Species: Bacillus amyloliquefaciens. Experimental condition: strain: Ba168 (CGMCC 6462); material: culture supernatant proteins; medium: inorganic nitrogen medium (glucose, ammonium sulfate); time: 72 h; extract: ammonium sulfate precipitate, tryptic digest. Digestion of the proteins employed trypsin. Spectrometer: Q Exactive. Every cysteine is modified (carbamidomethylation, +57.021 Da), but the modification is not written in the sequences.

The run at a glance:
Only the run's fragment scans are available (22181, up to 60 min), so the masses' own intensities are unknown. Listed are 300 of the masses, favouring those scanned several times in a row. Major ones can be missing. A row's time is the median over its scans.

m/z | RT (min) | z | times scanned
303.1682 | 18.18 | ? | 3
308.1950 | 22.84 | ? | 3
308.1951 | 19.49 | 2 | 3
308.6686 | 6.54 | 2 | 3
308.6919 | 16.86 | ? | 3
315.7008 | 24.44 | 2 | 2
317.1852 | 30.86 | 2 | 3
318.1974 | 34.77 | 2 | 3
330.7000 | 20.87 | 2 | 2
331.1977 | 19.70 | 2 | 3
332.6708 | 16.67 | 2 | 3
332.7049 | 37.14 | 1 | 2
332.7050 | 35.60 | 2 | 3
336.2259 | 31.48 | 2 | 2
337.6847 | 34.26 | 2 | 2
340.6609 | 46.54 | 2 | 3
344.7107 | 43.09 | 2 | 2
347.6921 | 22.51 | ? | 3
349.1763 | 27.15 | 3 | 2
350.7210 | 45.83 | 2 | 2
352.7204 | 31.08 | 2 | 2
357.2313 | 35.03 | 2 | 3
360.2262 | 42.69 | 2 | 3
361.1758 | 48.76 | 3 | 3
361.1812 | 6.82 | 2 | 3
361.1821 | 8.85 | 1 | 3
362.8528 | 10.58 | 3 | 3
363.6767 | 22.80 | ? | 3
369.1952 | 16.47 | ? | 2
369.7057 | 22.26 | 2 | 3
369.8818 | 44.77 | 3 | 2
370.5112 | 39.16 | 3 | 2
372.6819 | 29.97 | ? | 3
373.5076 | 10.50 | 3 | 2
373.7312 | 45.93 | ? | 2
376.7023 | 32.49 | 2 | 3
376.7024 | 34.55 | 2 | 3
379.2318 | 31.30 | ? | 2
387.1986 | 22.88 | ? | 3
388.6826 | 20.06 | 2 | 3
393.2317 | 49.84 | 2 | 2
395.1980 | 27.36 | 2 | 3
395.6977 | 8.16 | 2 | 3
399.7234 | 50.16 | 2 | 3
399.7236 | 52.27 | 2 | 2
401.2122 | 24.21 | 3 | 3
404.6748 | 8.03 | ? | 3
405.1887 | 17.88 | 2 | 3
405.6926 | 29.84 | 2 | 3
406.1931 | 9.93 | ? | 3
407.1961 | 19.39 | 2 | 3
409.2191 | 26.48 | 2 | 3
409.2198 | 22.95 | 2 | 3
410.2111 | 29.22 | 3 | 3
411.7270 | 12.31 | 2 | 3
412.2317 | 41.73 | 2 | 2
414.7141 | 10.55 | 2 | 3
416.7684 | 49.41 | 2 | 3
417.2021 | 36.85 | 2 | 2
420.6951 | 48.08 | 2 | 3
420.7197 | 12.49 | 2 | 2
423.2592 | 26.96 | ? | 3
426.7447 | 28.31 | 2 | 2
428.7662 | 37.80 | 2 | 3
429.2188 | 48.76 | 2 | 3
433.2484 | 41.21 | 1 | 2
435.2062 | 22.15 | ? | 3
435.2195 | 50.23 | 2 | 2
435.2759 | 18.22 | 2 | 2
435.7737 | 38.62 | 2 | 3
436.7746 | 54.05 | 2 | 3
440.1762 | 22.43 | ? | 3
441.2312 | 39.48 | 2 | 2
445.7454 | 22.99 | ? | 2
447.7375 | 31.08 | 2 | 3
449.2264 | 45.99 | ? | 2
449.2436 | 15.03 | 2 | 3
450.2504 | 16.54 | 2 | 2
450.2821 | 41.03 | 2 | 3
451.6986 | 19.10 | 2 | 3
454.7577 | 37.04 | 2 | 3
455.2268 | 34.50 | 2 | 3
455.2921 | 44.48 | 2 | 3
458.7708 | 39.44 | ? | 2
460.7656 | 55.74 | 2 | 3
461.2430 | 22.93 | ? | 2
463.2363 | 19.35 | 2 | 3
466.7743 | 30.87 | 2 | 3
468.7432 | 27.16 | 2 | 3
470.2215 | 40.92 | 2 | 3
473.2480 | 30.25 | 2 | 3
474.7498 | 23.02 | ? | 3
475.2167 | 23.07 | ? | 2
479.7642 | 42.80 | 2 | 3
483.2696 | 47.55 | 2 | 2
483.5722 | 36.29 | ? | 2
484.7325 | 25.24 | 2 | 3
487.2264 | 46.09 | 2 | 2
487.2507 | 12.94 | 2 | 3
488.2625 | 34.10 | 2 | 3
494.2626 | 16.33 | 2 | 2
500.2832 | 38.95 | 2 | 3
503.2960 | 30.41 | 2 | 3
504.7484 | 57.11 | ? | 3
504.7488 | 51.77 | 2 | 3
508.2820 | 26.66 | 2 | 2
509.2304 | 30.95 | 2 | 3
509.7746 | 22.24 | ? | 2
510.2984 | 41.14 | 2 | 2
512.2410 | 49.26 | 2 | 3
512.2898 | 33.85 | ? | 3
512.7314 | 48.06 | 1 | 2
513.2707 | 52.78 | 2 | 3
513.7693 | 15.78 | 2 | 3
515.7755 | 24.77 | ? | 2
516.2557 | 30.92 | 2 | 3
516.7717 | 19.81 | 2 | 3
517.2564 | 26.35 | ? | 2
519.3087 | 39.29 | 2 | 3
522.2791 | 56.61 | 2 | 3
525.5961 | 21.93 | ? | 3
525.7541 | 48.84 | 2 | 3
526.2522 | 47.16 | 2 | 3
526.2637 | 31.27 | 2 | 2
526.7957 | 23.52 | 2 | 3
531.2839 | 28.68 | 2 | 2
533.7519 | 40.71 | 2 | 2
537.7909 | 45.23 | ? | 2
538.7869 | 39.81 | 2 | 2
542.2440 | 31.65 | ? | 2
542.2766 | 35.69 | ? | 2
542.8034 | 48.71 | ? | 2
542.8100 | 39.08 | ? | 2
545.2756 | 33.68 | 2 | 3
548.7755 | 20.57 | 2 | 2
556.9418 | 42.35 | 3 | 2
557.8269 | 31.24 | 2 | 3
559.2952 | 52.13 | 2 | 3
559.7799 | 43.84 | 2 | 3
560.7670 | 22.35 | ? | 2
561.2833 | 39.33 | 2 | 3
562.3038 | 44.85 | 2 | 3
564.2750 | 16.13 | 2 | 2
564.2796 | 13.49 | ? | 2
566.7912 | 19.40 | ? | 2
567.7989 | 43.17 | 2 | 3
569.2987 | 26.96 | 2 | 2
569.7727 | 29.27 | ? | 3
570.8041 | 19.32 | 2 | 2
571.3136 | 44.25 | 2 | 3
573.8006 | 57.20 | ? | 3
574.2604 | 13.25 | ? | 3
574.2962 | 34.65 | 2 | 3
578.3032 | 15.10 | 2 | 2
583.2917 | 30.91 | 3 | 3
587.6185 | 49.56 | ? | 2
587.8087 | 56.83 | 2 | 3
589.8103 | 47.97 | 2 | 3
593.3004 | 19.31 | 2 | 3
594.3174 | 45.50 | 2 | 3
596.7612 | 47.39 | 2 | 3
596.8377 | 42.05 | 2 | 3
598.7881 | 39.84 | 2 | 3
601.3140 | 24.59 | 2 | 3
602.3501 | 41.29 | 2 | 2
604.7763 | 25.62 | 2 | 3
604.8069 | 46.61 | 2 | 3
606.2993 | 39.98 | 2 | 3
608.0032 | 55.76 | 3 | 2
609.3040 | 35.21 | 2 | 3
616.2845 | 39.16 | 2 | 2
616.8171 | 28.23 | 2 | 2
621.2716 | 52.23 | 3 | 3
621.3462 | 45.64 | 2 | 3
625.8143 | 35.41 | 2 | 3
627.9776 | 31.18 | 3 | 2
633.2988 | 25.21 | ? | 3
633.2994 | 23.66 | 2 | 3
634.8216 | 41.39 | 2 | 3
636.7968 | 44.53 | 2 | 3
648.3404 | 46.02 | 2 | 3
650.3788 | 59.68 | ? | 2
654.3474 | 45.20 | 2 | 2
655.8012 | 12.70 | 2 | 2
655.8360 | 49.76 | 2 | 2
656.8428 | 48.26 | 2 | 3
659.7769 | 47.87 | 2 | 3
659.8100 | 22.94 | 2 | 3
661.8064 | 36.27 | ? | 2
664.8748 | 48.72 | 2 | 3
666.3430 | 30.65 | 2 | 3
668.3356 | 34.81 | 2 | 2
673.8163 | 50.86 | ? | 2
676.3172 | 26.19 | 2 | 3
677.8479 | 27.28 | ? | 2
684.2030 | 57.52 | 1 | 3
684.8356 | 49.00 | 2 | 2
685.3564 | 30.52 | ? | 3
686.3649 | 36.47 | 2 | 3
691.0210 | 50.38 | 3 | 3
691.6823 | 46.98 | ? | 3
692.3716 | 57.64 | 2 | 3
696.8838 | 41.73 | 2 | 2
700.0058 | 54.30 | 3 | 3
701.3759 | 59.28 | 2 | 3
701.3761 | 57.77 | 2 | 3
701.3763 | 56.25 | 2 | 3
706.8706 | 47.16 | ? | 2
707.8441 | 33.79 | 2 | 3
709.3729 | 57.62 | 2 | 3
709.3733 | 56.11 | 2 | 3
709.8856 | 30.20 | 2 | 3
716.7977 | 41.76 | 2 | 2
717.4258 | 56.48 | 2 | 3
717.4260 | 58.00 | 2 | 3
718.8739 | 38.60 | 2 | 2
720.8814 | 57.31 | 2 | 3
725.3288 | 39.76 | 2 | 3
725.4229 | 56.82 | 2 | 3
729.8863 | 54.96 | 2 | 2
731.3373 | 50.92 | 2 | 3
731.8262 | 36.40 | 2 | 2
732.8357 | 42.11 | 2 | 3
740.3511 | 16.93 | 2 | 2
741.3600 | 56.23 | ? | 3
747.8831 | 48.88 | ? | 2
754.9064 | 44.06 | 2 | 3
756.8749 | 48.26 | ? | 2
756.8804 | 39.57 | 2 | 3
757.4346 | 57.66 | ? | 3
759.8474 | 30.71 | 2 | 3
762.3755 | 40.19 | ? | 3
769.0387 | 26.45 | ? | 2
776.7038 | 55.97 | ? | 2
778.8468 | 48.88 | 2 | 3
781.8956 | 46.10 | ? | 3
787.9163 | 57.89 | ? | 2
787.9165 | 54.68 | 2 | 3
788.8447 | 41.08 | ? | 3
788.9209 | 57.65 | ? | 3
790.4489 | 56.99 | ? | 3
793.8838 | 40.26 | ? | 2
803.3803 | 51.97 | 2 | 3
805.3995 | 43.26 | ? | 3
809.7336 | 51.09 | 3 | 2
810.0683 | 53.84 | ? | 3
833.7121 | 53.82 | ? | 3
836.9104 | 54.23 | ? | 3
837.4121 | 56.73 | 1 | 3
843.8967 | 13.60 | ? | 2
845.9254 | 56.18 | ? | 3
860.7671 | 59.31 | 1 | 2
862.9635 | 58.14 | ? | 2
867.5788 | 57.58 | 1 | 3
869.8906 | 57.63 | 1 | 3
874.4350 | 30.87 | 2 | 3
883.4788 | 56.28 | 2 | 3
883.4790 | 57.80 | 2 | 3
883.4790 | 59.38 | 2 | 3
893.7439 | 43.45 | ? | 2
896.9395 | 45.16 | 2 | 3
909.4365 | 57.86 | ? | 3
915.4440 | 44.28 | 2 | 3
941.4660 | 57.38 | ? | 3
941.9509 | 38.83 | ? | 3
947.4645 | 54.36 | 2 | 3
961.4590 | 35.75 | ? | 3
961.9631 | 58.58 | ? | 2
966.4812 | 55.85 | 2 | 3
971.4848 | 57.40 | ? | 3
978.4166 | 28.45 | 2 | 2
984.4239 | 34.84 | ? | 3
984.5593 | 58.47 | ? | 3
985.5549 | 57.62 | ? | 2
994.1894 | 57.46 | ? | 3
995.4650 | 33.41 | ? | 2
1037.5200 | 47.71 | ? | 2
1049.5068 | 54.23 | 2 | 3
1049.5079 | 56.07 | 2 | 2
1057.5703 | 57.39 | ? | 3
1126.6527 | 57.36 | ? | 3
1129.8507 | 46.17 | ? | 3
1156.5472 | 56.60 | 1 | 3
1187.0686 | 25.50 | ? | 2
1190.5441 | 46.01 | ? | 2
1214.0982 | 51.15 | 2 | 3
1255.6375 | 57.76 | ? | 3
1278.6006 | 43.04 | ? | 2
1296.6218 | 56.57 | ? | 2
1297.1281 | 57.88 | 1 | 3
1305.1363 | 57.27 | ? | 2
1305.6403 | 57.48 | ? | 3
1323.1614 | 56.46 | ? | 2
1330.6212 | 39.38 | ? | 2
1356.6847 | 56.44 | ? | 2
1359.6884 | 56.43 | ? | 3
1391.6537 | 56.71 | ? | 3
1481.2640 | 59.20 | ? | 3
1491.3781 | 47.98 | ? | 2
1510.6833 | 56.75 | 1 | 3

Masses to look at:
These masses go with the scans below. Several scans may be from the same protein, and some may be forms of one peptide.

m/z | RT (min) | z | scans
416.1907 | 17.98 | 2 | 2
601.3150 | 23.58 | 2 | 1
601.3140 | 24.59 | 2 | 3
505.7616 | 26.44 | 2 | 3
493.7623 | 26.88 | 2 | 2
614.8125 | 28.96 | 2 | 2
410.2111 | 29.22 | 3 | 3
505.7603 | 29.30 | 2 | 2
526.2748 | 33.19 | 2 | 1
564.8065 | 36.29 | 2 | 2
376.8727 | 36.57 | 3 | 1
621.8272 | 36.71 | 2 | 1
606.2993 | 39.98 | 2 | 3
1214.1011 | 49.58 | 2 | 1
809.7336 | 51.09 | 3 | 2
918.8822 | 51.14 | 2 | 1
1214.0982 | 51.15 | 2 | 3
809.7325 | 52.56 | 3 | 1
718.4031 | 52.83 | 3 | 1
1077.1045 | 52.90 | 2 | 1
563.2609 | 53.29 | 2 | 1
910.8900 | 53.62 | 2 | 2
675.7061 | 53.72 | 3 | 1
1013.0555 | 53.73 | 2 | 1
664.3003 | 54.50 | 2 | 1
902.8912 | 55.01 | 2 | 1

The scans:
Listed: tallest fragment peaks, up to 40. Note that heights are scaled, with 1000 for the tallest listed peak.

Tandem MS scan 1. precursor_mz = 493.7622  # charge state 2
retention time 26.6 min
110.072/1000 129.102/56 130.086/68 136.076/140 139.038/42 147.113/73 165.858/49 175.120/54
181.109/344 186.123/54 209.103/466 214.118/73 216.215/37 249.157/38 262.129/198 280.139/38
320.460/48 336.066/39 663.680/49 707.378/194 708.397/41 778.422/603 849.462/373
Matched peaks: 175.120 y1, 707.378 y7, 778.422 y8, 849.462 y9, 209.103 b2, 280.139 b3, 262.129 b3-H2O, 181.109 a2, 110.072 Imm-H
Assignment: HAASGFLAGR
Confidence: more likely than not
Protein: PQQ-binding-like beta-propeller repeat protein (PV946_07980, A0AAP4DIN9), if the peptide is right

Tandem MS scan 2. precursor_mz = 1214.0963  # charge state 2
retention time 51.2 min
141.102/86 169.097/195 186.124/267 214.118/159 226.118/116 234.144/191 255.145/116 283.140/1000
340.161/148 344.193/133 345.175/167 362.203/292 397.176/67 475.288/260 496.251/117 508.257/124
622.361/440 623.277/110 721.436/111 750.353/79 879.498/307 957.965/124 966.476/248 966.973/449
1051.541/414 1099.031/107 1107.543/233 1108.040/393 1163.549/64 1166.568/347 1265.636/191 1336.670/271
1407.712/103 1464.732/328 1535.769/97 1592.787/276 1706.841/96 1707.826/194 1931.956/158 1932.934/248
Matched peaks: 234.144 y2, 362.203 y3, 475.288 y4, 622.361 y5, 879.498 y8, 1051.541 y10, 1166.568 y11, 1265.636 y12, 1336.670 y13, 1407.712 y14, 1464.732 y15, 1535.769 y16, 1592.787 y17, 1706.841 y18, 1931.956 y20, 966.476 y20(2+), 1107.543 y23(2+), 214.118 b2, 496.251 b5, 344.193 y3-H2O, 345.175 y3-NH3, 957.965 y20-NH3(2+), 1099.031 y23-NH3(2+), 186.124 a2, 141.102 int PA-CO, 169.097 int PA, 226.118 int PQ, 283.140 int PAN, 340.161 int NPQ, 966.973 y20(2+) isotope, 1108.040 y23(2+) isotope
Assignment: NVPANPQNGAGAAVDGDGTVFIQSK
Confidence: almost certain
Protein: PQQ-binding-like beta-propeller repeat protein (PV946_07980, A0AAP4DIN9)

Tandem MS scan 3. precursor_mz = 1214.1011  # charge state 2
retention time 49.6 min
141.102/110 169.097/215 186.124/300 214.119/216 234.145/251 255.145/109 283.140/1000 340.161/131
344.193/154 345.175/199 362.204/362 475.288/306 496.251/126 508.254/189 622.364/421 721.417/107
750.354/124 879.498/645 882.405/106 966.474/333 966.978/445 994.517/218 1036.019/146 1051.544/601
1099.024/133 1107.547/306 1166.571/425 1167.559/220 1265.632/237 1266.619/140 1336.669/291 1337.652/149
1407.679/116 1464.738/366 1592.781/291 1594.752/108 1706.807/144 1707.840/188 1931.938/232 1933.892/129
Same precursor as scan 2, but 2 min earlier. The peaks in common include scan 2's y12, y13, y15, y17, y18, y20, y20(2+) and y23(2+).
Matched peaks: 234.145 y2, 362.204 y3, 475.288 y4, 622.364 y5, 721.417 y6, 879.498 y8, 994.517 y9, 1051.544 y10, 1166.571 y11, 1265.632 y12, 1336.669 y13, 1464.738 y15, 1592.781 y17, 1706.807 y18, 1931.938 y20, 966.474 y20(2+), 1107.547 y23(2+), 214.119 b2, 496.251 b5, 344.193 y3-H2O, 345.175 y3-NH3, 1099.024 y23-NH3(2+), 186.124 a2, 141.102 int PA-CO, 169.097 int PA, 283.140 int PAN, 340.161 int NPQ, 508.254 int PANPQ, 966.978 y20(2+) isotope
Assignment: NVPANPQNGAGAAVDGDGTVFIQSK
Confidence: almost certain
Protein: PQQ-binding-like beta-propeller repeat protein (PV946_07980, A0AAP4DIN9)

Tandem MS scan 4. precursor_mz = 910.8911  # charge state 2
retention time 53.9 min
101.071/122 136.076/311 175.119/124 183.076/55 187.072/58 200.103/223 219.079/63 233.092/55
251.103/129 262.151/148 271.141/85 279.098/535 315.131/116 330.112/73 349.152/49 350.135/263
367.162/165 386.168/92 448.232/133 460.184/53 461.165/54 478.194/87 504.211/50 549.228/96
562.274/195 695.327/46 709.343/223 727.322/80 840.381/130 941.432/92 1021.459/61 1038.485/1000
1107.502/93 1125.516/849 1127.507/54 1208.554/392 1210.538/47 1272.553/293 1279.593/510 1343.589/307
Matched peaks: 175.119 y1, 262.151 y2, 448.232 y3, 562.274 y4, 709.343 y5, 840.381 y6, 941.432 y7, 1038.485 y8, 1125.516 y9, 1272.553 y10, 1343.589 y11, 279.098 b2, 350.135 b3, 478.194 b4, 549.228 b5, 1021.459 y8-NH3, 1107.502 y9-H2O, 1208.554 y10-CH4SO, 1279.593 y11-CH4SO, 727.322 y12-H2O(2+), 460.184 b4-H2O, 461.165 b4-NH3, 251.103 a2, 187.072 int DA, 200.103 int AQ, 219.079 int AM(ox), 271.141 int AQA, 315.131 int DAQ, 386.168 int DAQA, 101.071 Imm-Q, 136.076 Imm-Y
Assignment: YDAQAM(ox)SPTMFNWSR
Confidence: almost certain
Protein: PQQ-binding-like beta-propeller repeat protein (PV946_07980, A0AAP4DIN9)

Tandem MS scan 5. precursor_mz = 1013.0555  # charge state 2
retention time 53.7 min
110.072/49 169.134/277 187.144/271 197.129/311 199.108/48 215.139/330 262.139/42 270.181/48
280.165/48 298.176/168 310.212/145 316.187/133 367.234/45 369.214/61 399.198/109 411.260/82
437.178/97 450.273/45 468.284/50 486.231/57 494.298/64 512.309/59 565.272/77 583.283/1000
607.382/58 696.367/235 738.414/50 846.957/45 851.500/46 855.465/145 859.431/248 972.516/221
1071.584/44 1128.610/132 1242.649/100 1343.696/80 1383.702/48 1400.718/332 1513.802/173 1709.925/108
Matched peaks: 262.139 y2, 399.198 y3, 486.231 y4, 583.283 y5, 696.367 y6, 859.431 y7, 972.516 y8, 1071.584 y9, 1128.610 y10, 1242.649 y11, 1343.696 y12, 1400.718 y13, 1513.802 y14, 1709.925 y16, 855.465 y16(2+), 215.139 b2, 316.187 b3, 512.309 b5, 565.272 y5-H2O, 1383.702 y13-NH3, 846.957 y16-NH3(2+), 197.129 b2-H2O, 298.176 b3-H2O, 494.298 b5-H2O, 607.382 b6-H2O, 187.144 a2, 199.108 int TP, 270.181 int VLG, 310.212 int PVL, 367.234 int PVLG, 411.260 int LTPV, 437.178 int PSHD, 468.284 int PVLGT, 110.072 Imm-H
Assignment: TLTPVLGTNGVIYLPSHDK
Confidence: almost certain
Protein: PQQ-binding-like beta-propeller repeat protein (PV946_07980, A0AAP4DIN9)

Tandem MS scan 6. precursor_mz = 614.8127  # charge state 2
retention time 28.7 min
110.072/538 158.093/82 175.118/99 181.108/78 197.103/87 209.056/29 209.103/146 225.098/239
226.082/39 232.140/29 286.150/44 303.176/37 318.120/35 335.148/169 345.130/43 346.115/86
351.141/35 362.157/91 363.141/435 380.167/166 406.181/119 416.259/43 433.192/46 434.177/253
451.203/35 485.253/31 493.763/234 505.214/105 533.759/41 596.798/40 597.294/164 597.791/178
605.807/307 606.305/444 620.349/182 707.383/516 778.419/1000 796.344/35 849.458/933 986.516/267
Matched peaks: 175.118 y1, 232.140 y2, 303.176 y3, 416.259 y4, 620.349 y6, 707.383 y7, 778.419 y8, 849.458 y9, 986.516 y10, 493.763 y10(2+), 380.167 b3, 451.203 b4, 158.093 y1-NH3, 286.150 y3-NH3, 485.253 y10-NH3(2+), 225.098 b2-H2O, 226.082 b2-NH3, 362.157 b3-H2O, 363.141 b3-NH3, 433.192 b4-H2O, 434.177 b4-NH3, 505.214 b5-NH3, 796.344 b8-NH3, 605.807 prec-H2O(2+), 606.305 prec-NH3(2+), 181.108 int HA-CO, 209.103 int HA, 110.072 Imm-H
Assignment: QNHAASGFLAGR
Confidence: almost certain
Protein: PQQ-binding-like beta-propeller repeat protein (PV946_07980, A0AAP4DIN9)

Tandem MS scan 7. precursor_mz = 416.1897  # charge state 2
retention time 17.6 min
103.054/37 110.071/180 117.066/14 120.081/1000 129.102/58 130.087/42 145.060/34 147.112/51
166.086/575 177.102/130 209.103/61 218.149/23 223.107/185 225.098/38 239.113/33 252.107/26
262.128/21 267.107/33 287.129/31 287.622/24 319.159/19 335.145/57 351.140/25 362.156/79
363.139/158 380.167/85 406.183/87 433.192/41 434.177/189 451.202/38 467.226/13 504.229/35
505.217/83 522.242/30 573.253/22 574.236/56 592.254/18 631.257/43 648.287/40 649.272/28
Relative to scan 6, the neutral mass is about 397.25 Da lighter. Recurring here: scan 6's b3 and b4. Shifted by that mass: that scan's y6 to 223.107 (y2 here).
Matched peaks: 166.086 y1, 223.107 y2, 380.167 b3, 451.202 b4, 522.242 b5, 225.098 b2-H2O, 362.156 b3-H2O, 363.139 b3-NH3, 433.192 b4-H2O, 434.177 b4-NH3, 504.229 b5-H2O, 505.217 b5-NH3, 648.287 b7-H2O, 649.272 b7-NH3, 117.066 int SG-CO, 145.060 int SG, 209.103 int HA, 252.107 int NH, 110.071 Imm-H, 120.081 Imm-F
Assignment: QNHAASGF
Confidence: almost certain
Protein: PQQ-binding-like beta-propeller repeat protein (PV946_07980, A0AAP4DIN9)

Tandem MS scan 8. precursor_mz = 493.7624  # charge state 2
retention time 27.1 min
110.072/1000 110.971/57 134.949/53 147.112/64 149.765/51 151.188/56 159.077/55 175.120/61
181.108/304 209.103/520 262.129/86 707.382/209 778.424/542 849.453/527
Relative to scan 6, this peptide measures about 242.10 Da lighter. Recurring here: scan 6's y1, y7, y8 and y9. Shifted by that mass: that scan's b4 to 209.103 (b2 here).
Matched peaks: 175.120 y1, 707.382 y7, 778.424 y8, 849.453 y9, 209.103 b2, 262.129 b3-H2O, 181.108 a2, 159.077 int AS, 110.072 Imm-H
Assignment: HAASGFLAGR
Confidence: highly likely
Protein: PQQ-binding-like beta-propeller repeat protein (PV946_07980, A0AAP4DIN9)

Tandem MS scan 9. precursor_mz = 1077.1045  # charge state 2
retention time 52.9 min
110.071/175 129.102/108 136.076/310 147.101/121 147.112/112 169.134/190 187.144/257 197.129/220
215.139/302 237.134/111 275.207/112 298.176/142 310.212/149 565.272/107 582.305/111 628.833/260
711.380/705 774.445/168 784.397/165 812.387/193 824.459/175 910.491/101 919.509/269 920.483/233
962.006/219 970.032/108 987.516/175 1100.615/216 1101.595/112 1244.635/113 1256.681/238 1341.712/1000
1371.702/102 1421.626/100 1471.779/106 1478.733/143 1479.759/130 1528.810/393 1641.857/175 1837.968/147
Compared with scan 5, the neutral mass is about 128.10 Da heavier. Shared peaks include that scan's b2. Shifted by that mass: scan 5's y5 to 711.380 (y6 here), y6 to 824.459 (y7 here), y7 to 987.516 (y8 here), y8 to 1100.615 (y9 here), y10 to 1256.681 (y11 here).
Matched peaks: 147.112 y1, 275.207 y2, 711.380 y6, 824.459 y7, 987.516 y8, 1100.615 y9, 1256.681 y11, 1471.779 y13, 1528.810 y14, 919.509 y17(2+), 970.032 y18(2+), 215.139 b2, 129.102 y1-H2O, 910.491 y17-H2O(2+), 197.129 b2-H2O, 298.176 b3-H2O, 187.144 a2, 310.212 int PVL, 565.272 int PSHDK, 110.071 Imm-H, 136.076 Imm-Y
Assignment: TLTPVLGTNGVIYLPSHDKK
Confidence: almost certain
Protein: PQQ-binding-like beta-propeller repeat protein (PV946_07980, A0AAP4DIN9)

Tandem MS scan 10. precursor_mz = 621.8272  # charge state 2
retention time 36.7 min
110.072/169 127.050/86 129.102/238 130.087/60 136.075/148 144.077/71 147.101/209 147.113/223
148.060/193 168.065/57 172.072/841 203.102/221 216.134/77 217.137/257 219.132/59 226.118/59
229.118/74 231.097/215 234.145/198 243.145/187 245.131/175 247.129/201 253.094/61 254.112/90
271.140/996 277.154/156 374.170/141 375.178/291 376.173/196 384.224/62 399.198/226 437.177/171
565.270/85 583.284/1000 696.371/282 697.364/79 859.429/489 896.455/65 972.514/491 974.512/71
Relative to scan 5, this peptide measures about 782.46 Da lighter. Recurring here: that scan's y3, y5, y6, y7 and y8.
Matched peaks: 147.113 y1, 399.198 y3, 583.284 y5, 696.371 y6, 859.429 y7, 972.514 y8, 172.072 b2, 271.140 b3, 384.224 b4, 129.102 y1-H2O, 130.087 y1-NH3, 565.270 y5-H2O, 254.112 b3-NH3, 144.077 a2, 243.145 a3, 253.094 int HD, 277.154 int IY, 437.177 int PSHD, 110.072 Imm-H, 136.075 Imm-Y
Assignment: NGVIYLPSHDK
Confidence: almost certain
Protein: PQQ-binding-like beta-propeller repeat protein (PV946_07980, A0AAP4DIN9)

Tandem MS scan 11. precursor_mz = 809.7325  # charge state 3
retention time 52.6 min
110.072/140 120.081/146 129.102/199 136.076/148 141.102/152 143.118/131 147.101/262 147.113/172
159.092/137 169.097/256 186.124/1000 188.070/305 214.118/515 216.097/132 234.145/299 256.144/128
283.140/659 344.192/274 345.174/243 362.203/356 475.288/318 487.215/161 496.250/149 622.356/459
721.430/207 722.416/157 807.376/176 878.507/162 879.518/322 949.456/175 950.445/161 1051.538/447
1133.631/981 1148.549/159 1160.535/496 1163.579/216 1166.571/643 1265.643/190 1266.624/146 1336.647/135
The same neutral mass as scan 2, in a different charge state. Shared peaks include that scan's b5, y2, y3, y4, y5, y10, y11 and y12.
Matched peaks: 147.113 y1, 234.145 y2, 362.203 y3, 475.288 y4, 622.356 y5, 721.430 y6, 1051.538 y10, 1166.571 y11, 1265.643 y12, 214.118 b2, 496.250 b5, 129.102 y1-H2O, 344.192 y3-H2O, 345.174 y3-NH3, 1148.549 y11-H2O, 186.124 a2, 141.102 int PA-CO, 169.097 int PA, 216.097 int QS, 283.140 int PAN, 120.081 Imm-F
Assignment: NVPANPQNGAGAAVDGDGTVFIQSK
Confidence: highly likely
Protein: PQQ-binding-like beta-propeller repeat protein (PV946_07980, A0AAP4DIN9)

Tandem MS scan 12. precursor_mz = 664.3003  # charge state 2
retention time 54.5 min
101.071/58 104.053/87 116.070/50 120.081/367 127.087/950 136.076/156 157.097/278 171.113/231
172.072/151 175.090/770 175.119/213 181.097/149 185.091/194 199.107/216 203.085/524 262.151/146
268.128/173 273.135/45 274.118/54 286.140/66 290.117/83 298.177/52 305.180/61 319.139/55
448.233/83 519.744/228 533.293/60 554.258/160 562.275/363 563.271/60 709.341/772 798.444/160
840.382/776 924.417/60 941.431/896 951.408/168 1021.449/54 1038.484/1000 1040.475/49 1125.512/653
Relative to scan 4, the neutral mass is about 493.18 Da lighter. The peaks in common include scan 4's y2, y3, y4, y5, y6, y7, y8 and y9.
Matched peaks: 175.119 y1, 262.151 y2, 448.233 y3, 562.275 y4, 709.341 y5, 840.382 y6, 941.431 y7, 1038.484 y8, 519.744 y8(2+), 1125.512 y9, 203.085 b2, 290.117 b3, 1021.449 y8-NH3, 554.258 y9-H2O(2+), 175.090 a2, 157.097 int SP-CO, 171.113 int PT-CO, 181.097 int PT-H2O, 185.091 int SP, 199.107 int PT, 268.128 int SPT-H2O, 274.118 int WS, 286.140 int SPT, 104.053 Imm-M, 120.081 Imm-F
Assignment: AMSPTMFNWSR
Confidence: almost certain
Protein: PQQ-binding-like beta-propeller repeat protein (PV946_07980, A0AAP4DIN9)

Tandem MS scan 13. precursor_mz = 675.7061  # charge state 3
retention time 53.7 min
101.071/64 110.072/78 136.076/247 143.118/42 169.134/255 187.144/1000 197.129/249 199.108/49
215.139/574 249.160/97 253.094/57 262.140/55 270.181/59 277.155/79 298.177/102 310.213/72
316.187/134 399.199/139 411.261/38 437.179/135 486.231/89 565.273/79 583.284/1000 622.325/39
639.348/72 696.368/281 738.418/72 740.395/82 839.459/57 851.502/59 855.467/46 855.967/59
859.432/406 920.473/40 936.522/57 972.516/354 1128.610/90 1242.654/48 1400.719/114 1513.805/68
Same neutral mass as scan 5, at another charge and at about the same time. The peaks in common include scan 5's y6, y7, y8, y10, y11, y13, y14 and y16(2+).
Matched peaks: 262.140 y2, 399.199 y3, 486.231 y4, 583.284 y5, 696.368 y6, 859.432 y7, 972.516 y8, 1128.610 y10, 1242.654 y11, 1400.719 y13, 1513.805 y14, 855.467 y16(2+), 215.139 b2, 316.187 b3, 565.273 y5-H2O, 197.129 b2-H2O, 298.177 b3-H2O, 936.522 b10-H2O, 187.144 a2, 199.108 int TP, 249.160 int IY-CO, 253.094 int HD, 270.181 int VLG, 277.155 int IY, 310.213 int PVL, 411.261 int LTPV, 437.179 int PSHD, 110.072 Imm-H, 136.076 Imm-Y, 855.967 y16(2+) isotope
Assignment: TLTPVLGTNGVIYLPSHDK
Confidence: almost certain
Protein: PQQ-binding-like beta-propeller repeat protein (PV946_07980, A0AAP4DIN9)

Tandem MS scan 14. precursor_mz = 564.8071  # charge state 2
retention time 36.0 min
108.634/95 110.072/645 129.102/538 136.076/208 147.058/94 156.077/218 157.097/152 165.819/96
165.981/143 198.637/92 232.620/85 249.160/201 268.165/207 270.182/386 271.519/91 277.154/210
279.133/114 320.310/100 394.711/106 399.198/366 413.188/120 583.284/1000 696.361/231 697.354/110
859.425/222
Relative to scan 10, the neutral mass is about 114.04 Da lighter. The peaks in common include that scan's y3, y5, y6 and y7. Moved by the same mass: scan 10's b3 to 157.097 (b2 here), b4 to 270.182 (b3 here).
Matched peaks: 399.198 y3, 583.284 y5, 696.361 y6, 859.425 y7, 157.097 b2, 270.182 b3, 129.102 a2, 249.160 int IY-CO, 277.154 int IY, 110.072 Imm-H, 136.076 Imm-Y
Assignment: GVIYLPSHDK
Confidence: almost certain
Protein: PQQ-binding-like beta-propeller repeat protein (PV946_07980, A0AAP4DIN9)

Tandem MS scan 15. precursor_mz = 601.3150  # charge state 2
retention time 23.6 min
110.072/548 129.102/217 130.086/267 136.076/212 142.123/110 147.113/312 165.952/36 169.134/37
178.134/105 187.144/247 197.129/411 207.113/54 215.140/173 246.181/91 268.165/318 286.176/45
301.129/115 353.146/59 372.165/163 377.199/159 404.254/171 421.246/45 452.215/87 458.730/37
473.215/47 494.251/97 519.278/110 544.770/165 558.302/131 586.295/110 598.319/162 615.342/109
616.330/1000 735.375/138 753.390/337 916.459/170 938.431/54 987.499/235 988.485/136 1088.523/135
Matched peaks: 147.113 y1, 246.181 y2, 404.254 y4, 519.278 y5, 616.330 y6, 753.390 y7, 377.199 y7(2+), 916.459 y8, 458.730 y8(2+), 987.499 y9, 494.251 y9(2+), 1088.523 y10, 544.770 y10(2+), 215.140 b2, 286.176 b3, 586.295 b5, 129.102 y1-H2O, 130.086 y1-NH3, 598.319 y6-H2O, 735.375 y7-H2O, 197.129 b2-H2O, 268.165 b3-H2O, 938.431 b9-H2O, 187.144 a2, 558.302 a5, 301.129 int YH, 372.165 int AYH, 473.215 int TAYH, 110.072 Imm-H, 136.076 Imm-Y
Assignment: LTAYHPDGTVK
Confidence: almost certain
Protein: PQQ-binding-like beta-propeller repeat protein (PV946_07980, A0AAP4DIN9)

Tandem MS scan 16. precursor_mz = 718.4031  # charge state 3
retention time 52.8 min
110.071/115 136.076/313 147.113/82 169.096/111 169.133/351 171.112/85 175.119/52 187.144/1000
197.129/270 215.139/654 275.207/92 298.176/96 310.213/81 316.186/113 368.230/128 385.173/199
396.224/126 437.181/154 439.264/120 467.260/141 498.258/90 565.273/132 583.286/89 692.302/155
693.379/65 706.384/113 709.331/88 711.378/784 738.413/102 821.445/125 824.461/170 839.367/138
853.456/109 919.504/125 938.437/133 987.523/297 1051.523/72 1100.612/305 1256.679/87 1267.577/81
The same neutral mass as scan 9, at another charge and at about the same time. The peaks in common include scan 9's b2, y1, y2, y6, y7, y8, y9 and y17(2+).
Matched peaks: 147.113 y1, 275.207 y2, 711.378 y6, 824.461 y7, 987.523 y8, 1100.612 y9, 821.445 y15(2+), 919.504 y17(2+), 215.139 b2, 316.186 b3, 197.129 b2-H2O, 298.176 b3-H2O, 187.144 a2, 171.112 int LG, 310.213 int PVL, 565.273 int PSHDK, 110.071 Imm-H, 136.076 Imm-Y
Assignment: TLTPVLGTNGVIYLPSHDKK
Confidence: almost certain
Protein: PQQ-binding-like beta-propeller repeat protein (PV946_07980, A0AAP4DIN9)

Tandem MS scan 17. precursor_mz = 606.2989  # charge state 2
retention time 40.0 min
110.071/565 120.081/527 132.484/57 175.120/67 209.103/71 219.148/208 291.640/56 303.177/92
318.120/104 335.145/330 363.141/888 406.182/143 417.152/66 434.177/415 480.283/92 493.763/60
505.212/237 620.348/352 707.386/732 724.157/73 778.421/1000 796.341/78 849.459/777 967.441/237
Compared with scan 6, the neutral mass is about 17.03 Da lighter. Recurring here: that scan's y1, y3, y6, y7, y8, y9 and y10(2+). Moved by the same mass: scan 6's b3 to 363.141, b4 to 434.177.
Matched peaks: 175.120 y1, 303.177 y3, 620.348 y6, 707.386 y7, 778.421 y8, 849.459 y9, 493.763 y10(2+), 363.141 b3, 434.177 b4, 505.212 b5, 796.341 b8, 417.152 b4-NH3, 335.145 a3, 406.182 a4, 209.103 int HA, 110.071 Imm-H, 120.081 Imm-F
Assignment: (pyro)-QNHAASGFLAGR
Confidence: almost certain
Protein: PQQ-binding-like beta-propeller repeat protein (PV946_07980, A0AAP4DIN9)

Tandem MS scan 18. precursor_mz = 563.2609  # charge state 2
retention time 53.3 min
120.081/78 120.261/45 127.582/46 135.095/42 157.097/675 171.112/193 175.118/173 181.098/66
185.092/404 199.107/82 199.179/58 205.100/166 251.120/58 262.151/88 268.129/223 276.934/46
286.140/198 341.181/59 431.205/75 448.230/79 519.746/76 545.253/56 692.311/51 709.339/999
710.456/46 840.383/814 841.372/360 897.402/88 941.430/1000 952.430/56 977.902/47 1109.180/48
Against scan 12, this peptide measures about 202.08 Da lighter. The peaks in common include scan 12's y1, y2, y3, y5, y6, y7 and y8(2+).
Matched peaks: 175.118 y1, 262.151 y2, 448.230 y3, 709.339 y5, 840.383 y6, 941.430 y7, 519.746 y8(2+), 185.092 b2, 286.140 b3, 431.205 y3-NH3, 692.311 y5-NH3, 268.129 b3-H2O, 157.097 a2, 171.112 int PT-CO, 181.098 int PT-H2O, 199.107 int PT, 120.081 Imm-F
Assignment: SPTMFNWSR
Confidence: almost certain
Protein: PQQ-binding-like beta-propeller repeat protein (PV946_07980, A0AAP4DIN9)

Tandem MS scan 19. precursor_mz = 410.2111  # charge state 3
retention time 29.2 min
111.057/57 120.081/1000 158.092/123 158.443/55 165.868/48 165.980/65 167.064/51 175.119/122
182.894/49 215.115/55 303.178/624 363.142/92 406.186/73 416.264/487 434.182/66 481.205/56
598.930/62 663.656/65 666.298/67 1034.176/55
Same neutral mass as scan 6, at another charge. Recurring here: that scan's y1, y3 and y4.
Matched peaks: 175.119 y1, 303.178 y3, 416.264 y4, 666.298 b7, 158.092 y1-NH3, 363.142 b3-NH3, 434.182 b4-NH3, 215.115 a2, 120.081 Imm-F
Assignment: QNHAASGFLAGR
Confidence: highly likely
Protein: PQQ-binding-like beta-propeller repeat protein (PV946_07980, A0AAP4DIN9)

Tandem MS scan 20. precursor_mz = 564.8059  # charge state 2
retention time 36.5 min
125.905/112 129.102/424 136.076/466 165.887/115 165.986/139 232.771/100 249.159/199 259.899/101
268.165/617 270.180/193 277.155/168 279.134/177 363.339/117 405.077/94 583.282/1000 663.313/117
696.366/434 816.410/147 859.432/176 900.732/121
The same precursor as scan 14. Shared peaks include that scan's b3, y5, y6 and y7.
Matched peaks: 583.282 y5, 696.366 y6, 859.432 y7, 270.180 b3, 129.102 a2, 249.159 int IY-CO, 277.155 int IY, 136.076 Imm-Y
Assignment: GVIYLPSHDK
Confidence: highly likely
Protein: PQQ-binding-like beta-propeller repeat protein (PV946_07980, A0AAP4DIN9)

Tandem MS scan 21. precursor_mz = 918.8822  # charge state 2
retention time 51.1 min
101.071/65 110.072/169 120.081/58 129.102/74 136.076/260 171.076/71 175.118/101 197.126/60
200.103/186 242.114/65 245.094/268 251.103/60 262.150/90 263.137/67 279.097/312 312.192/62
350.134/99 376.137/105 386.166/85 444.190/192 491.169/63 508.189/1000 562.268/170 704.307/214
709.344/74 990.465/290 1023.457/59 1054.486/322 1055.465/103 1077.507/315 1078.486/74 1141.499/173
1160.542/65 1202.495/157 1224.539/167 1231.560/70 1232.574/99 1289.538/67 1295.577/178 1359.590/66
Relative to scan 4, the neutral mass is about 15.98 Da heavier. Recurring here: scan 4's b2, b3, y1, y2, y4 and y5. Shifted by that mass: that scan's y8 to 1054.486, y9 to 1141.499, y11 to 1359.590.
Matched peaks: 175.118 y1, 262.150 y2, 562.268 y4, 709.344 y5, 1054.486 y8, 1141.499 y9, 1359.590 y11, 279.097 b2, 350.134 b3, 1077.507 y9-CH4SO, 1224.539 y10-CH4SO, 1295.577 y11-CH4SO, 251.103 a2, 386.166 int DAQA, 101.071 Imm-Q, 120.081 Imm-F, 136.076 Imm-Y
Assignment: YDAQAM(ox)SPTM(ox)FNWSR
Confidence: highly likely
Protein: PQQ-binding-like beta-propeller repeat protein (PV946_07980, A0AAP4DIN9)

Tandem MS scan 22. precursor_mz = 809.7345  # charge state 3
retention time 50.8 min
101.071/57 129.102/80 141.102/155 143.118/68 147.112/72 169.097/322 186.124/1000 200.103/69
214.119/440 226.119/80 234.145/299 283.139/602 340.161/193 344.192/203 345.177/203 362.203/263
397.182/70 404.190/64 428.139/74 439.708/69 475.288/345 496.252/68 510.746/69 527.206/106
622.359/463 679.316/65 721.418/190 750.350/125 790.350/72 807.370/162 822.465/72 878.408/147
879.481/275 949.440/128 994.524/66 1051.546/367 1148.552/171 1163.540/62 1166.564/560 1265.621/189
The same neutral mass as scan 2, in a different charge state and at about the same time. Recurring here: that scan's y2, y3, y4, y5, y8, y10, y11 and y12.
Matched peaks: 147.112 y1, 234.145 y2, 362.203 y3, 475.288 y4, 622.359 y5, 721.418 y6, 822.465 y7, 879.481 y8, 994.524 y9, 1051.546 y10, 1166.564 y11, 1265.621 y12, 214.119 b2, 496.252 b5, 129.102 y1-H2O, 344.192 y3-H2O, 345.177 y3-NH3, 1148.552 y11-H2O, 186.124 a2, 141.102 int PA-CO, 169.097 int PA, 200.103 int AGA, 226.119 int PQ, 283.139 int PAN, 340.161 int NPQ, 397.182 int PQNG, 101.071 Imm-Q
Assignment: NVPANPQNGAGAAVDGDGTVFIQSK
Confidence: almost certain
Protein: PQQ-binding-like beta-propeller repeat protein (PV946_07980, A0AAP4DIN9)

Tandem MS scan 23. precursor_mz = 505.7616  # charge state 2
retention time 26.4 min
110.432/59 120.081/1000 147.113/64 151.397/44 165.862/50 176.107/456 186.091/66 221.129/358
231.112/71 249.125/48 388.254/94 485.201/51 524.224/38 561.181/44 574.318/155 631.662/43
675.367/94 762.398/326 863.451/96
Matched peaks: 147.113 y1, 388.254 y4, 574.318 y6, 675.367 y7, 762.398 y8, 863.451 y9, 249.125 b2, 231.112 b2-H2O, 221.129 a2, 120.081 Imm-F
Assignment: FTSTADGALK
Confidence: almost certain
Protein: PQQ-binding-like beta-propeller repeat protein (PV946_07980, A0AAP4DIN9)

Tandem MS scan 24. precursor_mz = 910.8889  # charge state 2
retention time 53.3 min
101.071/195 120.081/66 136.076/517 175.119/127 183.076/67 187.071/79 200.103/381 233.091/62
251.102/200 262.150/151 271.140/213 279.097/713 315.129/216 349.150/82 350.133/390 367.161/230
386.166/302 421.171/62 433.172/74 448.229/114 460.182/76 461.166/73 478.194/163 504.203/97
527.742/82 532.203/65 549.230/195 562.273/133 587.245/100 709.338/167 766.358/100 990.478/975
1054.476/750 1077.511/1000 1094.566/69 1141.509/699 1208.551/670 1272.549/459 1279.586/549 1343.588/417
The same precursor as scan 4. A modification may sit on another residue here, which would move the fragments between the two sites. Recurring here: that scan's b5, y1, y2, y3, y4, y5, y10 and y11.
Matched peaks: 175.119 y1, 262.150 y2, 448.229 y3, 562.273 y4, 709.338 y5, 1054.476 y8, 527.742 y8(2+), 1141.509 y9, 1272.549 y10, 1343.588 y11, 279.097 b2, 350.133 b3, 478.194 b4, 549.230 b5, 990.478 y8-CH4SO, 1077.511 y9-CH4SO, 1208.551 y10-CH4SO, 1279.586 y11-CH4SO, 460.182 b4-H2O, 461.166 b4-NH3, 532.203 b5-NH3, 251.102 a2, 187.071 int DA, 200.103 int AQ, 271.140 int AQA, 315.129 int DAQ, 386.166 int DAQA, 433.172 int SPTM(ox), 101.071 Imm-Q, 120.081 Imm-F, 136.076 Imm-Y
Assignment: YDAQAMSPTM(ox)FNWSR
Confidence: almost certain
Protein: PQQ-binding-like beta-propeller repeat protein (PV946_07980, A0AAP4DIN9)

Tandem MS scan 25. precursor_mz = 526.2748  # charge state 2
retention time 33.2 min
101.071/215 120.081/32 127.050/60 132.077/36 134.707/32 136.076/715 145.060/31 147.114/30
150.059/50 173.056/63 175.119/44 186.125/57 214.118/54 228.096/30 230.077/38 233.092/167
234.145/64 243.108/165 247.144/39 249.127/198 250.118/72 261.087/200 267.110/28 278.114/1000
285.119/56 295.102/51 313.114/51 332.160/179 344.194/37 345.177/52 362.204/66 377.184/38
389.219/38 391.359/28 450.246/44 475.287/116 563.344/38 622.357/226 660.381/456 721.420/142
Against scan 11, the neutral mass is about 1375.64 Da lighter. The peaks in common include scan 11's y1, y2, y3, y4, y5 and y6.
Matched peaks: 147.114 y1, 234.145 y2, 362.204 y3, 475.287 y4, 622.357 y5, 721.420 y6, 173.056 b2, 230.077 b3, 344.194 y3-H2O, 345.177 y3-NH3, 313.114 b4-H2O, 145.060 a2, 101.071 Imm-Q, 120.081 Imm-F
Assignment: GDGTVFIQSK
Confidence: almost certain
Protein: PQQ-binding-like beta-propeller repeat protein (PV946_07980, A0AAP4DIN9)

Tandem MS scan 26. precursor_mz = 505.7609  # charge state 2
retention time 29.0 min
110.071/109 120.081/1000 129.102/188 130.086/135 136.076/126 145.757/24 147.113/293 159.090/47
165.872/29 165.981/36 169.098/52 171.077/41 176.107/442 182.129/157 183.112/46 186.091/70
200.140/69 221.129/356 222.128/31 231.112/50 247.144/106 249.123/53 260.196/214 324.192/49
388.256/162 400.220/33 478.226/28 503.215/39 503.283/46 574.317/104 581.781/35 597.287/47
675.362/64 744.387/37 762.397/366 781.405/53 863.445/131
The same precursor as scan 23, but 3 min later. Shared peaks include scan 23's b2, y1, y4, y6, y7, y8 and y9.
Matched peaks: 147.113 y1, 260.196 y2, 388.256 y4, 503.283 y5, 574.317 y6, 675.362 y7, 762.397 y8, 863.445 y9, 249.123 b2, 129.102 y1-H2O, 130.086 y1-NH3, 744.387 y8-H2O, 231.112 b2-H2O, 221.129 a2, 120.081 Imm-F
Assignment: FTSTADGALK
Confidence: almost certain
Protein: PQQ-binding-like beta-propeller repeat protein (PV946_07980, A0AAP4DIN9)

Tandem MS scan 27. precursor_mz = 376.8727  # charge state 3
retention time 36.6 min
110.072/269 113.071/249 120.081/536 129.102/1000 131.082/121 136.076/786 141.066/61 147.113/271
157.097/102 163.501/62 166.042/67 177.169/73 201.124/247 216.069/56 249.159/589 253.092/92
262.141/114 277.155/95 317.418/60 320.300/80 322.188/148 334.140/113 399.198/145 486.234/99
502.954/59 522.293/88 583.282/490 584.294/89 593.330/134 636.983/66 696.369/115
Same neutral mass as scan 14, at another charge. Shared peaks include scan 14's b2, y3, y5 and y6.
Matched peaks: 147.113 y1, 262.141 y2, 399.198 y3, 486.234 y4, 583.282 y5, 696.369 y6, 157.097 b2, 129.102 a2, 249.159 int IY-CO, 253.092 int HD, 277.155 int IY, 110.072 Imm-H, 136.076 Imm-Y
Assignment: GVIYLPSHDK
Confidence: almost certain
Protein: PQQ-binding-like beta-propeller repeat protein (PV946_07980, A0AAP4DIN9)

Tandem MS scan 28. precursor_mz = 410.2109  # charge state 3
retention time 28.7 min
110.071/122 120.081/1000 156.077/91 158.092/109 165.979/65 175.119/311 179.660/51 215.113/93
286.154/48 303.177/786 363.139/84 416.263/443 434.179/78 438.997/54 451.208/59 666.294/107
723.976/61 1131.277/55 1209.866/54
Same neutral mass as scan 6, at another charge and at about the same time. The peaks in common include that scan's b4, y1, y3 and y4.
Matched peaks: 175.119 y1, 303.177 y3, 416.263 y4, 451.208 b4, 666.294 b7, 158.092 y1-NH3, 286.154 y3-NH3, 363.139 b3-NH3, 434.179 b4-NH3, 215.113 a2, 110.071 Imm-H, 120.081 Imm-F
Assignment: QNHAASGFLAGR
Confidence: highly likely
Protein: PQQ-binding-like beta-propeller repeat protein (PV946_07980, A0AAP4DIN9)

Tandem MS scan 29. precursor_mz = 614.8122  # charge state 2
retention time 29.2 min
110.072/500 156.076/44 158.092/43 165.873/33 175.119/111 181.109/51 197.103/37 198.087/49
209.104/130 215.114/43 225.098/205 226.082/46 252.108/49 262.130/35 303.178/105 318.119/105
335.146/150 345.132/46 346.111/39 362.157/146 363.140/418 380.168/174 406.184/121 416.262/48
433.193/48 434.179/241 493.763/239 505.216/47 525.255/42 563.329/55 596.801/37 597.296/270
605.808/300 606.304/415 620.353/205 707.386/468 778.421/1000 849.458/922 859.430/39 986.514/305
The same precursor as scan 6. Recurring here: that scan's y3, y4, y6, y7, y8, y9, y10 and y10(2+).
Matched peaks: 175.119 y1, 303.178 y3, 416.262 y4, 563.329 y5, 620.353 y6, 707.386 y7, 778.421 y8, 849.458 y9, 986.514 y10, 493.763 y10(2+), 380.168 b3, 158.092 y1-NH3, 225.098 b2-H2O, 226.082 b2-NH3, 362.157 b3-H2O, 363.140 b3-NH3, 433.193 b4-H2O, 434.179 b4-NH3, 505.216 b5-NH3, 215.114 a2, 605.808 prec-H2O(2+), 606.304 prec-NH3(2+), 181.109 int HA-CO, 209.104 int HA, 252.108 int NH, 110.072 Imm-H
Assignment: QNHAASGFLAGR
Confidence: almost certain
Protein: PQQ-binding-like beta-propeller repeat protein (PV946_07980, A0AAP4DIN9)

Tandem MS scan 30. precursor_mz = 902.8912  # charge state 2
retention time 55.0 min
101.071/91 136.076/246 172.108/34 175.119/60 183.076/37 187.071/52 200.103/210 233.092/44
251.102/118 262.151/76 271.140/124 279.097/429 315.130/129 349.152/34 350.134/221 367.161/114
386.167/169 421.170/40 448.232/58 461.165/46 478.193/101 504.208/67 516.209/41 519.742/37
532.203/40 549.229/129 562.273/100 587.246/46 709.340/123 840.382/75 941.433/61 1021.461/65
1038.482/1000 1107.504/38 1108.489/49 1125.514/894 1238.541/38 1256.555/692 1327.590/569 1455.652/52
Against scan 24, this peptide measures about 16.00 Da lighter. Shared peaks include that scan's b3, b4, b5, y1, y2, y3, y4 and y5. Shifted by that mass, divided by the ion's charge: that scan's y8 to 1038.482, y8(2+) to 519.742, y9 to 1125.514, y10 to 1256.555, y11 to 1327.590.
Matched peaks: 175.119 y1, 262.151 y2, 448.232 y3, 562.273 y4, 709.340 y5, 840.382 y6, 941.433 y7, 1038.482 y8, 519.742 y8(2+), 1125.514 y9, 1256.555 y10, 1327.590 y11, 1455.652 y12, 279.097 b2, 350.134 b3, 478.193 b4, 549.229 b5, 1021.461 y8-NH3, 1107.504 y9-H2O, 1108.489 y9-NH3, 1238.541 y10-H2O, 461.165 b4-NH3, 532.203 b5-NH3, 251.102 a2, 172.108 int AQ-CO, 187.071 int DA, 200.103 int AQ, 271.140 int AQA, 315.130 int DAQ, 386.167 int DAQA, 101.071 Imm-Q, 136.076 Imm-Y
Assignment: YDAQAMSPTMFNWSR
Confidence: almost certain
Protein: PQQ-binding-like beta-propeller repeat protein (PV946_07980, A0AAP4DIN9)

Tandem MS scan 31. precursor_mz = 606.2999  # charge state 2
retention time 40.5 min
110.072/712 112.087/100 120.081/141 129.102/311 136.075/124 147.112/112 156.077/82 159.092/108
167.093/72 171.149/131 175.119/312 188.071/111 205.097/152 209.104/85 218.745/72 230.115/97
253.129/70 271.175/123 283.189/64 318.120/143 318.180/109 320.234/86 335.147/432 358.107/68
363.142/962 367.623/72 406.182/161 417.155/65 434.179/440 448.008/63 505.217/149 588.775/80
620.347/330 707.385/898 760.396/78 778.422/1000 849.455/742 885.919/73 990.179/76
The same precursor as scan 17. The peaks in common include that scan's b3, b4, b5, y1, y6, y7, y8 and y9.
Matched peaks: 175.119 y1, 620.347 y6, 707.385 y7, 778.422 y8, 849.455 y9, 363.142 b3, 434.179 b4, 505.217 b5, 417.155 b4-NH3, 335.147 a3, 406.182 a4, 205.097 int GF, 209.104 int HA, 230.115 int AAS, 318.180 int GFL, 110.072 Imm-H, 112.087 Imm-R-NH3, 120.081 Imm-F
Assignment: (pyro)-QNHAASGFLAGR
Confidence: highly likely
Protein: PQQ-binding-like beta-propeller repeat protein (PV946_07980, A0AAP4DIN9)

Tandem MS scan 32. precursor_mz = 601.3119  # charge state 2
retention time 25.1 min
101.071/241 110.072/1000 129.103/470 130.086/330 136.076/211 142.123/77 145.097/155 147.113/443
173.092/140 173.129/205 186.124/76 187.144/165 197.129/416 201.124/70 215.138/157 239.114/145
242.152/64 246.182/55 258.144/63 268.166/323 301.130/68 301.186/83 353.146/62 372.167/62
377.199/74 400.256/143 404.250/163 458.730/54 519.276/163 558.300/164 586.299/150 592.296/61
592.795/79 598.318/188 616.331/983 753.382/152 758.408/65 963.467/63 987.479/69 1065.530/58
The same precursor as scan 15, but 2 min later. Shared peaks include scan 15's y1, y2, y4, y5, y6, y7, y7(2+) and y8(2+).
Matched peaks: 147.113 y1, 246.182 y2, 404.250 y4, 519.276 y5, 616.331 y6, 753.382 y7, 377.199 y7(2+), 458.730 y8(2+), 215.138 b2, 586.299 b5, 129.103 y1-H2O, 130.086 y1-NH3, 598.318 y6-H2O, 197.129 b2-H2O, 268.166 b3-H2O, 187.144 a2, 558.300 a5, 592.795 prec-NH3(2+), 145.097 int TA-CO, 173.092 int TA, 173.129 int TV-CO, 201.124 int TV, 258.144 int GTV, 301.130 int YH, 372.167 int AYH, 110.072 Imm-H, 136.076 Imm-Y
Assignment: LTAYHPDGTVK
Confidence: almost certain
Protein: PQQ-binding-like beta-propeller repeat protein (PV946_07980, A0AAP4DIN9)

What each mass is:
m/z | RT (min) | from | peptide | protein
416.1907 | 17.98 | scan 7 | QNHAASGF | PQQ-binding-like beta-propeller repeat protein (A0AAP4DIN9)
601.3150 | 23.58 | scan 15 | LTAYHPDGTVK | PQQ-binding-like beta-propeller repeat protein (A0AAP4DIN9)
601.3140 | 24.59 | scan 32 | LTAYHPDGTVK | PQQ-binding-like beta-propeller repeat protein (A0AAP4DIN9)
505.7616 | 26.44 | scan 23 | FTSTADGALK | PQQ-binding-like beta-propeller repeat protein (A0AAP4DIN9)
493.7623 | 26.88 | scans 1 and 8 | HAASGFLAGR | PQQ-binding-like beta-propeller repeat protein (A0AAP4DIN9)
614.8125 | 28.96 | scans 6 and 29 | QNHAASGFLAGR | PQQ-binding-like beta-propeller repeat protein (A0AAP4DIN9)
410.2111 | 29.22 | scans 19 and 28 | QNHAASGFLAGR | PQQ-binding-like beta-propeller repeat protein (A0AAP4DIN9)
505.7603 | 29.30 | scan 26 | FTSTADGALK | PQQ-binding-like beta-propeller repeat protein (A0AAP4DIN9)
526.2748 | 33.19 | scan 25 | GDGTVFIQSK | PQQ-binding-like beta-propeller repeat protein (A0AAP4DIN9)
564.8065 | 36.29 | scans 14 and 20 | GVIYLPSHDK | PQQ-binding-like beta-propeller repeat protein (A0AAP4DIN9)
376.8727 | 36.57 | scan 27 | GVIYLPSHDK | PQQ-binding-like beta-propeller repeat protein (A0AAP4DIN9)
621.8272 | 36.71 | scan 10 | NGVIYLPSHDK | PQQ-binding-like beta-propeller repeat protein (A0AAP4DIN9)
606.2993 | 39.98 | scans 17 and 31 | (pyro)-QNHAASGFLAGR | PQQ-binding-like beta-propeller repeat protein (A0AAP4DIN9)
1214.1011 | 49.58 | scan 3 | NVPANPQNGAGAAVDGDGTVFIQSK | PQQ-binding-like beta-propeller repeat protein (A0AAP4DIN9)
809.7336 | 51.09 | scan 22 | NVPANPQNGAGAAVDGDGTVFIQSK | PQQ-binding-like beta-propeller repeat protein (A0AAP4DIN9)
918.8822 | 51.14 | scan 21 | YDAQAM(ox)SPTM(ox)FNWSR | PQQ-binding-like beta-propeller repeat protein (A0AAP4DIN9)
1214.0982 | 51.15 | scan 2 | NVPANPQNGAGAAVDGDGTVFIQSK | PQQ-binding-like beta-propeller repeat protein (A0AAP4DIN9)
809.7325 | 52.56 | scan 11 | NVPANPQNGAGAAVDGDGTVFIQSK | PQQ-binding-like beta-propeller repeat protein (A0AAP4DIN9)
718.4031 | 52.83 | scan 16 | TLTPVLGTNGVIYLPSHDKK | PQQ-binding-like beta-propeller repeat protein (A0AAP4DIN9)
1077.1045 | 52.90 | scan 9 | TLTPVLGTNGVIYLPSHDKK | PQQ-binding-like beta-propeller repeat protein (A0AAP4DIN9)
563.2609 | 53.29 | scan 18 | SPTMFNWSR | PQQ-binding-like beta-propeller repeat protein (A0AAP4DIN9)
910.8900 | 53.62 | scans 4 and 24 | YDAQAM(ox)SPTMFNWSR | PQQ-binding-like beta-propeller repeat protein (A0AAP4DIN9)
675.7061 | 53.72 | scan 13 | TLTPVLGTNGVIYLPSHDK | PQQ-binding-like beta-propeller repeat protein (A0AAP4DIN9)
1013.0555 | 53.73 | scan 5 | TLTPVLGTNGVIYLPSHDK | PQQ-binding-like beta-propeller repeat protein (A0AAP4DIN9)
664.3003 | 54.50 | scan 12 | AMSPTMFNWSR | PQQ-binding-like beta-propeller repeat protein (A0AAP4DIN9)
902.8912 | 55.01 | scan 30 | YDAQAMSPTMFNWSR | PQQ-binding-like beta-propeller repeat protein (A0AAP4DIN9)

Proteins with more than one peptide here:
- Scans 2, 3, 4, 5, 6, 7, 8, 9, 10, 11, 12, 13, 14, 15, 16, 17, 18, 19, 20, 21, 22, 23, 24, 25, 26, 27, 28, 29, 30, 31 and 32: 14 peptides of PQQ-binding-like beta-propeller repeat protein (PV946_07980, A0AAP4DIN9). These scans cover residues 42-68, 72-81, 85-109, 113-123 and 134-153 of its 406 residues. Scan 1 may belong here too.